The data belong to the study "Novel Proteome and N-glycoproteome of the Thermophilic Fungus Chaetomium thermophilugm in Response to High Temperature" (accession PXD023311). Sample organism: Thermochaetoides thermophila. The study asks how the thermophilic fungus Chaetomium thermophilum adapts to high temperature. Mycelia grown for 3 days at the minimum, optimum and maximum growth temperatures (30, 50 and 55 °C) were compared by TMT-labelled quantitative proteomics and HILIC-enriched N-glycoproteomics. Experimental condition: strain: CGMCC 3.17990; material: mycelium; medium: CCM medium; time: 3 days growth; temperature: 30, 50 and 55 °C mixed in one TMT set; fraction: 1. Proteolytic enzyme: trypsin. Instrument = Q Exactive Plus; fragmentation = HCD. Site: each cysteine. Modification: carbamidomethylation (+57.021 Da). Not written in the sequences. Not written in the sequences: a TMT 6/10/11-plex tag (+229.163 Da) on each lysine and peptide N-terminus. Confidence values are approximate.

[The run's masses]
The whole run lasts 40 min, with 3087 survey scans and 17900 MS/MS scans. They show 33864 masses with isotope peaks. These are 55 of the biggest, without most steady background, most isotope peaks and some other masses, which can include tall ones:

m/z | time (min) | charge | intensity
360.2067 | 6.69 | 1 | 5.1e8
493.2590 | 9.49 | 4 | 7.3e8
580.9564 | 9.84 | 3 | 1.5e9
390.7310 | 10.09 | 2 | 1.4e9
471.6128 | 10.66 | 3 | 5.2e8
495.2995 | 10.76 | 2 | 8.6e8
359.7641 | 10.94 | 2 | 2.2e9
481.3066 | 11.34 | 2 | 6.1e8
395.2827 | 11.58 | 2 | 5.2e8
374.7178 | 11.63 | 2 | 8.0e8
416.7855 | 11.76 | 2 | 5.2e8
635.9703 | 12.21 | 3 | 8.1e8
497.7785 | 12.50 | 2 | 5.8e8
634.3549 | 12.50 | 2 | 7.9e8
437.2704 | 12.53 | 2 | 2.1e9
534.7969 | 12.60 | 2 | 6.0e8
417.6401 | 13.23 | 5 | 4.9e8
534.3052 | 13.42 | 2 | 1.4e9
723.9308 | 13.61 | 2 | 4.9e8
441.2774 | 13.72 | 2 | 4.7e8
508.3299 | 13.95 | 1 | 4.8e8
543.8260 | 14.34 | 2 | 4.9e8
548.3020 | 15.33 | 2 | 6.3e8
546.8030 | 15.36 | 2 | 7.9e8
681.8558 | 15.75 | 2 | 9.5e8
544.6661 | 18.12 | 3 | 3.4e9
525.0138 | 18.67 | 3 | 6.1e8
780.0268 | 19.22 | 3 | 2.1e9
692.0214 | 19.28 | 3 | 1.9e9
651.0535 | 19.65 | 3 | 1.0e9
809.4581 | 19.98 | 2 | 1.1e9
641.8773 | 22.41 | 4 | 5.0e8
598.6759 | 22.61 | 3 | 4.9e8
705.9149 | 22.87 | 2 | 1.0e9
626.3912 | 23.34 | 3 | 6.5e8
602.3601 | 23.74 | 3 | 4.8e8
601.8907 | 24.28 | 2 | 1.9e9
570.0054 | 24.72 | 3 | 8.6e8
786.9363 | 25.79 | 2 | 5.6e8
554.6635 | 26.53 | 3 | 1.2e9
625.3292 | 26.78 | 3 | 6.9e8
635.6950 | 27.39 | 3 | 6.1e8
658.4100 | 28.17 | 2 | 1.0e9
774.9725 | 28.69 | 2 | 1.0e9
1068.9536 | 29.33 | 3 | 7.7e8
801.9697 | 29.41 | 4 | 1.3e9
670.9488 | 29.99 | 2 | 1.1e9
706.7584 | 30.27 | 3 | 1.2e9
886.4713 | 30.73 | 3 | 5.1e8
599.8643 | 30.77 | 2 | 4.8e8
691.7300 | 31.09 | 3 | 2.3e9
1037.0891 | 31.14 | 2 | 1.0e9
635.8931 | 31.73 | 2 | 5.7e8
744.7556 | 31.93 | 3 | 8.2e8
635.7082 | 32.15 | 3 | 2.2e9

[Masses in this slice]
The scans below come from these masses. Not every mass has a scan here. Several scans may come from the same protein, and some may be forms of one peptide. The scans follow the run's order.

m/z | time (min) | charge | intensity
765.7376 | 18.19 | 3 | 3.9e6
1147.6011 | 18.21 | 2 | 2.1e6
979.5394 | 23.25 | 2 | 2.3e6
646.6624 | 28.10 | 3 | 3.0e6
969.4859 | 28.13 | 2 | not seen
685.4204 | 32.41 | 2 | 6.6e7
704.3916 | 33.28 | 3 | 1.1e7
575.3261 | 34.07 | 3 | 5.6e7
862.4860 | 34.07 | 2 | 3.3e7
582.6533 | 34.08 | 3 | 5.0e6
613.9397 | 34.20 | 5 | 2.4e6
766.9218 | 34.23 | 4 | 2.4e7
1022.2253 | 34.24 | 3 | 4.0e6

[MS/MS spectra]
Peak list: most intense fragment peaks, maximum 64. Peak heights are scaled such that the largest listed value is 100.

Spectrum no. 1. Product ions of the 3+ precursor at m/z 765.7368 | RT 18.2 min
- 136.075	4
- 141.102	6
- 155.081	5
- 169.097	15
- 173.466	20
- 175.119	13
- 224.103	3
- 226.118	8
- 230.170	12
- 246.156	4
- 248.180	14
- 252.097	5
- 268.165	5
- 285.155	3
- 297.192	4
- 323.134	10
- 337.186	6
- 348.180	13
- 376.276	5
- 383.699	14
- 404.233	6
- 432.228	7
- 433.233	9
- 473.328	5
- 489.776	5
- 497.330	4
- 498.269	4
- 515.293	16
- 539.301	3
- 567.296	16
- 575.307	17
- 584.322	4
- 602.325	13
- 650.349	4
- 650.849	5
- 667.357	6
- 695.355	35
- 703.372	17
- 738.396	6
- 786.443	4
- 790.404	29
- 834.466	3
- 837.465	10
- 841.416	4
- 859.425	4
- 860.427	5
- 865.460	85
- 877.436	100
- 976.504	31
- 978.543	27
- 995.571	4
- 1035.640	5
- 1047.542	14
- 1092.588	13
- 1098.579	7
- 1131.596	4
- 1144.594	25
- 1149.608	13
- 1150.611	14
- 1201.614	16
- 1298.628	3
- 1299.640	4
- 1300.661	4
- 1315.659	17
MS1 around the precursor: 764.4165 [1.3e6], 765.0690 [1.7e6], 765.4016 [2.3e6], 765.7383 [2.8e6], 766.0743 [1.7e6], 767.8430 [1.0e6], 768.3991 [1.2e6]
Identified fragments:
  175.119 y1
  246.156 y2
  515.293 y5
  602.325 y6
  703.372 y7
  790.404 y8
  877.436 y9
  976.504 y10
  1047.542 y11
  1144.594 y12
  1201.614 y13
  1315.659 y14
  404.233 b2
  567.296 b3
  695.355 b4
  865.460 b6
  978.543 b7
  1092.588 b8
  1149.608 b9
  498.269 y5-NH3
  859.425 y9-H2O
  1298.628 y14-NH3
  1131.596 b9-H2O
  1300.661 b11-NH3
  539.301 a3
  667.357 a4
  837.465 a6
  141.102 PA-CO internal
  155.081 GP internal
  169.097 PA internal
  226.118 GPA internal
  268.165 PAV internal
  285.155 ING internal
  136.075 immonium Y
  230.170 tag ion
  860.427 y9-H2O iso1
  1150.611 b9 iso1
  1299.640 y14-NH3 iso1
Peptide call: SSYQAVINGPAVSSTSPTAAR isolated at M+2 (firm)

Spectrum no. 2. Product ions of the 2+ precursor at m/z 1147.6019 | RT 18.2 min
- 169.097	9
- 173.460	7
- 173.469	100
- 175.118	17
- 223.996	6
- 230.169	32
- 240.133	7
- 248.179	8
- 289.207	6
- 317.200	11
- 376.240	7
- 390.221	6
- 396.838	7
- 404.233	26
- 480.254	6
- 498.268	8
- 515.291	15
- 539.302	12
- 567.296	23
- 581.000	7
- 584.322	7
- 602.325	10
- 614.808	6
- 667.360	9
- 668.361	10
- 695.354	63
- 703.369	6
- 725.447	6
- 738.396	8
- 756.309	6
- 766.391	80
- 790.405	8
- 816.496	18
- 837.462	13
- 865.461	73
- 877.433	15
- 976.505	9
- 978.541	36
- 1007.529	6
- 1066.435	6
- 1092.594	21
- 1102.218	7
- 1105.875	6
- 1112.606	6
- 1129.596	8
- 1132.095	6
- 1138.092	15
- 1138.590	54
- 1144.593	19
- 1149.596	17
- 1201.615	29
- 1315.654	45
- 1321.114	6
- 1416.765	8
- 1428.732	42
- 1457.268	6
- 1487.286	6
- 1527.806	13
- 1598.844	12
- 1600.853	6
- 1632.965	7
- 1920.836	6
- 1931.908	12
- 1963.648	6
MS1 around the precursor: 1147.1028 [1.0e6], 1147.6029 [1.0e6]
Identified fragments:
  175.118 y1
  515.291 y5
  602.325 y6
  703.369 y7
  790.405 y8
  877.433 y9
  976.505 y10
  1144.593 y12
  1201.615 y13
  1315.654 y14
  1428.732 y15
  1527.806 y16
  1598.844 y17
  317.200 b1
  404.233 b2
  567.296 b3
  695.354 b4
  766.391 b5
  865.461 b6
  978.541 b7
  1092.594 b8
  1149.596 b9
  1416.765 b12
  498.268 y5-NH3
  289.207 a1
  376.240 a2
  539.302 a3
  667.360 a4
  738.396 a5
  837.462 a6
  1138.092 precursor-H2O^2+
  1138.590 precursor-NH3^2+
  169.097 PA internal
  230.169 tag ion
  668.361 a4 iso1
Peptide call: SSYQAVINGPAVSSTSPTAAR isolated at M+1 (firm)

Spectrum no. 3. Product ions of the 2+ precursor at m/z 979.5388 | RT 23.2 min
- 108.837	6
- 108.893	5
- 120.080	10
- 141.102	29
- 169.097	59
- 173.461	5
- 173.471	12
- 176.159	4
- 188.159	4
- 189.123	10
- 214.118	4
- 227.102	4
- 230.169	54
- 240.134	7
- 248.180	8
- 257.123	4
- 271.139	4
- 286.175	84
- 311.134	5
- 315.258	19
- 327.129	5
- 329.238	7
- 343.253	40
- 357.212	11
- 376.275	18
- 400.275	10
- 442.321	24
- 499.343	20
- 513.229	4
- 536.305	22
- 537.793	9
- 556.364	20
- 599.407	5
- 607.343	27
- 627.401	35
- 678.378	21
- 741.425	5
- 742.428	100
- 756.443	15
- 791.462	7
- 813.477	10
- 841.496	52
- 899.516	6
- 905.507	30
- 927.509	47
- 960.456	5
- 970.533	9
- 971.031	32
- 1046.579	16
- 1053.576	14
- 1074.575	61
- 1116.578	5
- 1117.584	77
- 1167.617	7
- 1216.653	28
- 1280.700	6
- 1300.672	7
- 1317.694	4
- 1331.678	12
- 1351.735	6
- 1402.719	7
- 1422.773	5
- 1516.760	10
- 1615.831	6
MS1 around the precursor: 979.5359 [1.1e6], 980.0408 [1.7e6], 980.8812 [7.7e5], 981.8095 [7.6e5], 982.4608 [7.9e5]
Identified fragments:
  376.275 y1
  536.305 y2
  607.343 y3
  678.378 y4
  791.462 y5
  905.507 y6
  1117.584 y8
  1216.653 y9
  1331.678 y10
  1402.719 y11
  1516.760 y12
  1615.831 y13
  343.253 b1
  442.321 b2
  556.364 b3
  627.401 b4
  742.428 b5
  841.496 b6
  1053.576 b8
  1167.617 b9
  1280.700 b10
  1351.735 b11
  1422.773 b12
  315.258 a1
  599.407 a4
  970.533 precursor-H2O^2+
  971.031 precursor-NH3^2+
  214.118 VN internal
  327.129 PDN internal
  230.169 tag ion
Peptide call: IVNADVPDNLAACK (firm)

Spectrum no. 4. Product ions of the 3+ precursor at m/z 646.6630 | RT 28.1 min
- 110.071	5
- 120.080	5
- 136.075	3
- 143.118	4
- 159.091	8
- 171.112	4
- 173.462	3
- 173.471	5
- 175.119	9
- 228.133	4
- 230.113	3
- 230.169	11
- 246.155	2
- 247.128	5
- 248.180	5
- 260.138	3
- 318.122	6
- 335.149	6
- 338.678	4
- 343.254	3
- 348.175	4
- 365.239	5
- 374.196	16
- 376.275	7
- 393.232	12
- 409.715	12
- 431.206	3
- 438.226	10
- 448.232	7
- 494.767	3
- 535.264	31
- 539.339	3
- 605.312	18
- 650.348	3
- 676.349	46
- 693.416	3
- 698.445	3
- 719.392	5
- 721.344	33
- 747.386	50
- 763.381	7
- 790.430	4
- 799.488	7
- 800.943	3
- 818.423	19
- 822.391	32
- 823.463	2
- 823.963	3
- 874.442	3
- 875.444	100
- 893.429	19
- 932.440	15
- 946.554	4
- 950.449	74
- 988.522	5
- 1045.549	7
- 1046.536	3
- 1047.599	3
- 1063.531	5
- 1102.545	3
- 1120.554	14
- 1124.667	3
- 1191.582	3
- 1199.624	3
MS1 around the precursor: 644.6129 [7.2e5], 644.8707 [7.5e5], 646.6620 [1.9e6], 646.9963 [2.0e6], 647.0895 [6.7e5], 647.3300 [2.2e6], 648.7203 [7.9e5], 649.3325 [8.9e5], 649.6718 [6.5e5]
Identified fragments:
  175.119 y1
  335.149 y2
  448.232 y3
  535.264 y4
  721.344 y5
  822.391 y6
  893.429 y7
  950.449 y8
  1063.531 y9
  1120.554 y10
  1191.582 y11
  393.232 b1
  605.312 b3
  676.349 b4
  747.386 b5
  818.423 b6
  875.444 b7
  988.522 b8
  1045.549 b9
  318.122 y2-NH3
  431.206 y3-NH3
  932.440 y8-H2O
  1102.545 y10-H2O
  1199.624 b11-H2O
  365.239 a1
  719.392 a5
  790.430 a6
  143.118 GL-CO internal
  171.112 GL internal
  228.133 GLG internal
  230.113 GAT internal
  136.075 immonium Y
  159.091 immonium W
  230.169 tag ion
Peptide call: YPDAAAGLGATWSLCR (firm)

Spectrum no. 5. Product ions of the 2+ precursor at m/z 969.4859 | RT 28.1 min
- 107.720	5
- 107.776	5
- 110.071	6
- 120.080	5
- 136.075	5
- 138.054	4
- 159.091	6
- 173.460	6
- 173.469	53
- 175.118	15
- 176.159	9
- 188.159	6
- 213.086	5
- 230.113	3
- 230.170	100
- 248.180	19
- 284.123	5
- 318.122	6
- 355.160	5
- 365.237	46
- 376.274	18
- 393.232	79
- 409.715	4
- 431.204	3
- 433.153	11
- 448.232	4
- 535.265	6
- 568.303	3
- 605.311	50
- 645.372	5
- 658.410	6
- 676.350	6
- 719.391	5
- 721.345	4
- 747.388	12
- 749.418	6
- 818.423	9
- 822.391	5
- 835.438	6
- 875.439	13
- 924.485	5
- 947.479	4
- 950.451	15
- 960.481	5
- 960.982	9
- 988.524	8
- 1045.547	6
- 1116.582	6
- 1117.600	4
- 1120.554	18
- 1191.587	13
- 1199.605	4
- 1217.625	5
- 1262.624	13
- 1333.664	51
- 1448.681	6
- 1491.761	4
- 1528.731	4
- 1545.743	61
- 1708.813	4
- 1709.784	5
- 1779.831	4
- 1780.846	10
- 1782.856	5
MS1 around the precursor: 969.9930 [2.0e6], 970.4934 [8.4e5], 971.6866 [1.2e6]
Same neutral mass as scan 4, at another charge and at about the same time. The peaks in common include that scan's y1, y3, y4, y5, y6, y8, y10 and y11.
Identified fragments:
  175.118 y1
  448.232 y3
  535.265 y4
  721.345 y5
  822.391 y6
  950.451 y8
  1120.554 y10
  1191.587 y11
  1262.624 y12
  1333.664 y13
  1448.681 y14
  1545.743 y15
  393.232 b1
  605.311 b3
  676.350 b4
  747.388 b5
  818.423 b6
  875.439 b7
  988.524 b8
  1045.547 b9
  1116.582 b10
  1217.625 b11
  318.122 y2-NH3
  431.204 y3-NH3
  1528.731 y15-NH3
  1199.605 b11-H2O
  365.237 a1
  719.391 a5
  960.481 precursor-H2O^2+
  960.982 precursor-NH3^2+
  213.086 PD internal
  230.113 GAT internal
  284.123 PDA internal
  355.160 PDAA internal
  136.075 immonium Y
  159.091 immonium W
  230.170 tag ion
Peptide call: YPDAAAGLGATWSLCR (firm)

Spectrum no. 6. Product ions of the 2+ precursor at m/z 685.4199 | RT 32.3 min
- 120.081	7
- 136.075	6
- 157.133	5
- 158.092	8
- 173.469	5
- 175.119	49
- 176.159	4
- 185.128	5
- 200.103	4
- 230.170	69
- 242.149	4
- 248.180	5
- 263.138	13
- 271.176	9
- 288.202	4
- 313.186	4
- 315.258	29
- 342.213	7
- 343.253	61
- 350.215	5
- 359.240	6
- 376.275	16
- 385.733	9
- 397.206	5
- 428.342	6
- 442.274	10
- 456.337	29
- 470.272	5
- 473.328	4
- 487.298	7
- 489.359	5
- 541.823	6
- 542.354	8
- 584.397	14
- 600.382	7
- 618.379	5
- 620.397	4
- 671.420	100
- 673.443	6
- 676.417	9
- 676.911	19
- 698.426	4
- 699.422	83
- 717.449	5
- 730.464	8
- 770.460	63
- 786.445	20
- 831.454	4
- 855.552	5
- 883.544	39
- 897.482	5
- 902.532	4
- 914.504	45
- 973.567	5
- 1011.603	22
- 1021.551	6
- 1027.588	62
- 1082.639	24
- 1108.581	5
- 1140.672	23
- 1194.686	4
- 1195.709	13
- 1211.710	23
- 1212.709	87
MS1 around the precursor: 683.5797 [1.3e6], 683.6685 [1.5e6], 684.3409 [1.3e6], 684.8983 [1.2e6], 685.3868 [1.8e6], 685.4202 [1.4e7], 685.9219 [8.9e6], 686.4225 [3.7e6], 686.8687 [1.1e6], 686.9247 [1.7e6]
Identified fragments:
  175.119 y1
  288.202 y2
  359.240 y3
  487.298 y4
  600.382 y5
  671.420 y6
  786.445 y7
  914.504 y8
  1027.588 y9
  343.253 b1
  456.337 b2
  584.397 b3
  699.422 b4
  770.460 b5
  883.544 b6
  1011.603 b7
  1082.639 b8
  158.092 y1-NH3
  271.176 y2-NH3
  342.213 y3-NH3
  470.272 y4-NH3
  897.482 y8-NH3
  315.258 a1
  428.342 a2
  855.552 a6
  676.417 precursor-H2O^2+
  676.911 precursor-NH3^2+
  157.133 AI-CO internal
  185.128 AI internal
  200.103 QA internal
  242.149 IQ internal
  313.186 AIQ internal
  230.170 tag ion
Peptide call: LIQDAIQAIR (firm)
Probably mixed in: QFLVGAGAIGCEMLK, 3+, precursor 684.72. Ions: y1 376.275, y2 489.359, b3 618.379, y3 620.397, b4 717.449, b7 902.532, b8 973.567

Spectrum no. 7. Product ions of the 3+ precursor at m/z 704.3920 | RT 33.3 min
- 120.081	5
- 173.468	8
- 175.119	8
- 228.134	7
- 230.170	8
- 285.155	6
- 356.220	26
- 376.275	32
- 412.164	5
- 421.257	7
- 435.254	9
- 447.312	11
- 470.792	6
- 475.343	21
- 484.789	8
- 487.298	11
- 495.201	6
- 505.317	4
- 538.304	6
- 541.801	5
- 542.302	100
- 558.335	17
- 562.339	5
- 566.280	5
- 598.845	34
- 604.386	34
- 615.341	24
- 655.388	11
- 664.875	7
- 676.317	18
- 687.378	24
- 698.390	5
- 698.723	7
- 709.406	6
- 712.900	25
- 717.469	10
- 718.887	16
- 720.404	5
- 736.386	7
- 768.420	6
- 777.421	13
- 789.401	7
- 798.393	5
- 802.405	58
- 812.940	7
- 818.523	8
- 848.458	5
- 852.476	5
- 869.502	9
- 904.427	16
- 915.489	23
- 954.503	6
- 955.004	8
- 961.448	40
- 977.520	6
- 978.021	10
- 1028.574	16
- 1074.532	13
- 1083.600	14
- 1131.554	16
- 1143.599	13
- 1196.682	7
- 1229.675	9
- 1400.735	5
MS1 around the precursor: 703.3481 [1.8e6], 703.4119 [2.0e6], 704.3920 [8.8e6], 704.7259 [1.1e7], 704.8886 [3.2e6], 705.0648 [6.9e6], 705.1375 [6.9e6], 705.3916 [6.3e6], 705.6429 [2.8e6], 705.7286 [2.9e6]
Identified fragments:
  175.119 y1
  487.298 y5
  558.335 y6
  687.378 y7
  802.405 y8
  915.489 y9
  1028.574 y10
  1143.599 y11
  1400.735 y14
  356.220 b4^2+
  869.502 b6
  435.254 b6^2+
  484.789 b7^2+
  1083.600 b8
  542.302 b8^2+
  1196.682 b9
  598.845 b9^2+
  655.388 b10^2+
  712.900 b11^2+
  777.421 b12^2+
  812.940 b13^2+
  848.458 b14^2+
  798.393 y16-NH3^2+
  852.476 b6-NH3
  768.420 b12-H2O^2+
  698.390 precursor-H2O^3+
  698.723 precursor-NH3^3+
  285.155 AAAA internal
  230.170 tag ion
Peptide call: RLPDSAVDLIDEAAAAVR (firm)

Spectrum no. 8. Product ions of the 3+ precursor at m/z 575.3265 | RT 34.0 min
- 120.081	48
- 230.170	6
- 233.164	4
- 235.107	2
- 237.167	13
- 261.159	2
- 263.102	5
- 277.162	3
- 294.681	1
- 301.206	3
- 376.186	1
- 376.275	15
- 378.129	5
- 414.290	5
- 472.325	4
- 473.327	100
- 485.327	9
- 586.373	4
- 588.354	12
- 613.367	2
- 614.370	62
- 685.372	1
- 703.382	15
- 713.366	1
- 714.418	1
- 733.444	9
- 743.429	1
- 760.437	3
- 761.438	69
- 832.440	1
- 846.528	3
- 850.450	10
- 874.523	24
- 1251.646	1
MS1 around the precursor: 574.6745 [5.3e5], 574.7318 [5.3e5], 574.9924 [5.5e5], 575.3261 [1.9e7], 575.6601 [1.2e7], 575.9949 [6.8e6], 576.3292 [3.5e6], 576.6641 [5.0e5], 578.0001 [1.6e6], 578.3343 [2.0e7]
Identified fragments:
  376.275 y1
  473.327 y2
  237.167 y2^2+
  588.354 y3
  294.681 y3^2+
  703.382 y4
  850.450 y5
  301.206 b1
  414.290 b2
  485.327 b3
  614.370 b4
  761.438 b5
  874.523 b6
  1251.646 b9
  685.372 y4-H2O
  832.440 y5-H2O
  743.429 b5-H2O
  586.373 a4
  733.444 a5
  846.528 a6
  233.164 FL-CO internal
  235.107 FD-CO internal
  261.159 FL internal
  263.102 FD internal
  376.186 LFD internal
  378.129 FDD internal
  120.081 immonium F
  230.170 tag ion
Peptide call: ALAEFLFDDPK (firm)

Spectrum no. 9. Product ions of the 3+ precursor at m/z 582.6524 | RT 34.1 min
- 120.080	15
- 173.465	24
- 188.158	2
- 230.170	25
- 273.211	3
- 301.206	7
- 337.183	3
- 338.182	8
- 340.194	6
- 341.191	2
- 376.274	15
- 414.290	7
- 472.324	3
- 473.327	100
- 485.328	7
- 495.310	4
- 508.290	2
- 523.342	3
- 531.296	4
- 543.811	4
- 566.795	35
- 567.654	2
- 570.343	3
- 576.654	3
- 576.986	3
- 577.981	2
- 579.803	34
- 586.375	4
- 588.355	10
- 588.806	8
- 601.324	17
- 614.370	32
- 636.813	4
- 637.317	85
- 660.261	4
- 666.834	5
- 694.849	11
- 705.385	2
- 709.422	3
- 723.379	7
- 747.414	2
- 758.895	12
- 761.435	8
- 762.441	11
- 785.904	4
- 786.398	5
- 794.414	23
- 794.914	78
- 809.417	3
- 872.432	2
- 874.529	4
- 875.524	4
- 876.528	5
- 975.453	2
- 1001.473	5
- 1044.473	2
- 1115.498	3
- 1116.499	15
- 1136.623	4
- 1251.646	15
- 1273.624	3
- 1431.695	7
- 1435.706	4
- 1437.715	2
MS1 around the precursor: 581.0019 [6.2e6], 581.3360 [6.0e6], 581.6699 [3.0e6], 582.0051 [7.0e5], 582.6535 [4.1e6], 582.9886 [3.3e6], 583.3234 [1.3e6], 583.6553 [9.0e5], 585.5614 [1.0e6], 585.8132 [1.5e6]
Compared with scan 8, the neutral mass is about 21.98 Da heavier. Recurring here: scan 8's b2, b3, b4, b5, b6, y1, y2 and y3. Shifted by that mass: that scan's b9 to 1273.624, y5 to 872.432.
Identified fragments:
  376.274 y1
  473.327 y2
  588.355 y3
  872.432 y5
  566.795 y7^2+
  666.834 y9^2+
  723.379 y10^2+
  301.206 b1
  414.290 b2
  485.328 b3
  614.370 b4
  761.435 b5
  874.529 b6
  1273.624 b9
  570.343 y3-H2O
  273.211 a1
  586.375 a4
  576.654 precursor-H2O^3+
  120.080 immonium F
  230.170 tag ion
  576.986 precursor-H2O^3+ iso1
  875.524 b6 iso1
Peptide call: ALAEFLFDDPK plus a sodium ion in place of a proton (+21.982 Da), site not determined (good)

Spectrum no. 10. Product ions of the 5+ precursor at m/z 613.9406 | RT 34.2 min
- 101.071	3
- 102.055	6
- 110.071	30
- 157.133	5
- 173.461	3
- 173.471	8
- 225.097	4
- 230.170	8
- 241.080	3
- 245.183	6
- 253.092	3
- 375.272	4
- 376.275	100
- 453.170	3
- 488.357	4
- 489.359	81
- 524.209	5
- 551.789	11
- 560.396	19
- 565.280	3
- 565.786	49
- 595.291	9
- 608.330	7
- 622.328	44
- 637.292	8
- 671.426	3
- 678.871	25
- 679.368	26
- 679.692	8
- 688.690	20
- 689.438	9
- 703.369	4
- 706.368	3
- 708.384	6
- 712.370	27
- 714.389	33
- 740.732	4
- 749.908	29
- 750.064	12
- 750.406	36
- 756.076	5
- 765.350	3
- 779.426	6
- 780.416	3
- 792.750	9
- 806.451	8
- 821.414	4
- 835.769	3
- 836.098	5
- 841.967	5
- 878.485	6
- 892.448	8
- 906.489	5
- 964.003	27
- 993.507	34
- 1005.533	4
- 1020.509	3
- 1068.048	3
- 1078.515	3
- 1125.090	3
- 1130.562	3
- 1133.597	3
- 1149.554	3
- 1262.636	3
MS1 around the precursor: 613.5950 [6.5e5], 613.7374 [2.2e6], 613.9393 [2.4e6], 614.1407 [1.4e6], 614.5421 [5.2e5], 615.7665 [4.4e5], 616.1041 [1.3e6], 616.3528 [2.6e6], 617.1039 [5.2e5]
Identified fragments:
  376.275 y1
  489.359 y2
  245.183 y2^2+
  560.396 y3
  689.438 y4
  595.291 b3
  878.485 b6
  993.507 b7
  1130.562 b8
  565.786 b8^2+
  622.328 b9^2+
  678.871 b10^2+
  714.389 b11^2+
  749.908 b12^2+
  806.451 b13^2+
  841.967 b14^2+
  906.489 b15^2+
  964.003 b16^2+
  688.690 b17^3+
  1068.048 b18^2+
  712.370 b18^3+
  750.064 b19^3+
  792.750 b20^3+
  835.769 b21^3+
  671.426 y4-H2O
  225.097 DH-CO internal
  253.092 DH internal
  453.170 AEDH internal
  101.071 immonium Q
  102.055 immonium E
  110.071 immonium H
  230.170 tag ion
  679.368 b10^2+ iso1
  750.406 b12^2+ iso1
  836.098 b21^3+ iso1
Peptide call: DSYIAVDHLIAALAEDHAIQEALK isolated at M+1 (firm)

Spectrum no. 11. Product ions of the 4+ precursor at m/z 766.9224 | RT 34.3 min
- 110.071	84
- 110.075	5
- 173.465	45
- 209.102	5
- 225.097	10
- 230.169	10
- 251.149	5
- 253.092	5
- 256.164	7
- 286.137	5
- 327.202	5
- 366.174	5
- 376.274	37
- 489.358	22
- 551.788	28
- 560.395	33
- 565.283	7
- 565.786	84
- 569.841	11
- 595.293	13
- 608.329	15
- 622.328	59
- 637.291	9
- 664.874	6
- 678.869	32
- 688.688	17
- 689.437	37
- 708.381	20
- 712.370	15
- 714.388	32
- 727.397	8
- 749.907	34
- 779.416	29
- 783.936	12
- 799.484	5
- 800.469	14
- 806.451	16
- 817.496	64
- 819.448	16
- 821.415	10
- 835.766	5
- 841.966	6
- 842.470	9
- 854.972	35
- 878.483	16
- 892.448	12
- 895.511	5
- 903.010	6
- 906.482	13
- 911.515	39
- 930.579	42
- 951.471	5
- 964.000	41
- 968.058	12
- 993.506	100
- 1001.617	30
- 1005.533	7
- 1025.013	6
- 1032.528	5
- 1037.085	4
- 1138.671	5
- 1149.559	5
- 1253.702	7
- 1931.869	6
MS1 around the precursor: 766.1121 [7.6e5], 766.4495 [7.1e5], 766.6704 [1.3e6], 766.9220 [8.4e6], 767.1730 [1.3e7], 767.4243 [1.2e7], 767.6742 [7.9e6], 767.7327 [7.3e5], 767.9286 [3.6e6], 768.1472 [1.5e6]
Identified fragments:
  376.274 y1
  489.358 y2
  560.395 y3
  689.437 y4
  817.496 y5
  930.579 y6
  1001.617 y7
  1138.671 y8
  569.841 y8^2+
  1253.702 y9
  727.397 y11^2+
  783.936 y12^2+
  819.448 y13^2+
  854.972 y14^2+
  911.515 y15^2+
  968.058 y16^2+
  595.293 b3
  708.381 b4
  779.416 b5
  878.483 b6
  993.506 b7
  565.786 b8^2+
  622.328 b9^2+
  678.869 b10^2+
  714.388 b11^2+
  749.907 b12^2+
  806.451 b13^2+
  841.966 b14^2+
  906.482 b15^2+
  964.000 b16^2+
  1032.528 b17^2+
  688.688 b17^3+
  712.370 b18^3+
  835.766 b21^3+
  799.484 y5-H2O
  800.469 y5-NH3
  903.010 y15-NH3^2+
  209.102 HA internal
  225.097 DH-CO internal
  251.149 HL internal
  253.092 DH internal
  256.164 IAA internal
  286.137 AVD internal
  327.202 AALA internal
  366.174 DHL internal
  110.071 immonium H
  230.169 tag ion
  842.470 b14^2+ iso1
Peptide call: DSYIAVDHLIAALAEDHAIQEALK (firm)

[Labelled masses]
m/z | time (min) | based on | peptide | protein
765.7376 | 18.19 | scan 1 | SSYQAVINGPAVSSTSPTAAR isolated at M+2 | Putative actin binding protein (G0SER2)
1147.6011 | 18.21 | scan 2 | SSYQAVINGPAVSSTSPTAAR isolated at M+1 | Putative actin binding protein (G0SER2)
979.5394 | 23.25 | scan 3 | IVNADVPDNLAACK | Putative heat shock protein (G0S4G4)
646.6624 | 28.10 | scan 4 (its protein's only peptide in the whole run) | YPDAAAGLGATWSLCR | Glutathione S-transferase-like protein (G0SGH6) (rests on one peptide)
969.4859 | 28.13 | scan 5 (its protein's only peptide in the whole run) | YPDAAAGLGATWSLCR | Glutathione S-transferase-like protein (G0SGH6) (rests on one peptide)
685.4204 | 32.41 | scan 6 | LIQDAIQAIR | Putative heat shock protein (G0S4G4)
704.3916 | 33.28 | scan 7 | RLPDSAVDLIDEAAAAVR | Putative heat shock protein (G0S4G4)
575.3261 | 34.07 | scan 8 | ALAEFLFDDPK | Putative heat shock protein (G0S4G4)
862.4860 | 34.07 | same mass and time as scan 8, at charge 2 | ALAEFLFDDPK | Putative heat shock protein (G0S4G4)
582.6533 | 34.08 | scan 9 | ALAEFLFDDPK plus a sodium ion in place of a proton (+21.982 Da), site not determined | Putative heat shock protein (G0S4G4)
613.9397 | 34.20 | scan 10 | DSYIAVDHLIAALAEDHAIQEALK isolated at M+1 | Putative heat shock protein (G0S4G4)
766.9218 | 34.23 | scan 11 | DSYIAVDHLIAALAEDHAIQEALK | Putative heat shock protein (G0S4G4)
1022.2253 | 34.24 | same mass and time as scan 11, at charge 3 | DSYIAVDHLIAALAEDHAIQEALK | Putative heat shock protein (G0S4G4)

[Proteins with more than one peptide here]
- Scans 3, 6, 7, 8, 9, 10 and 11: 5 peptides of Putative heat shock protein (CTHT_0022720, G0S4G4, Chaetomium thermophilum). These scans cover residues 118-141, 150-159, 240-253, 403-420 and 646-656 of its 926 residues.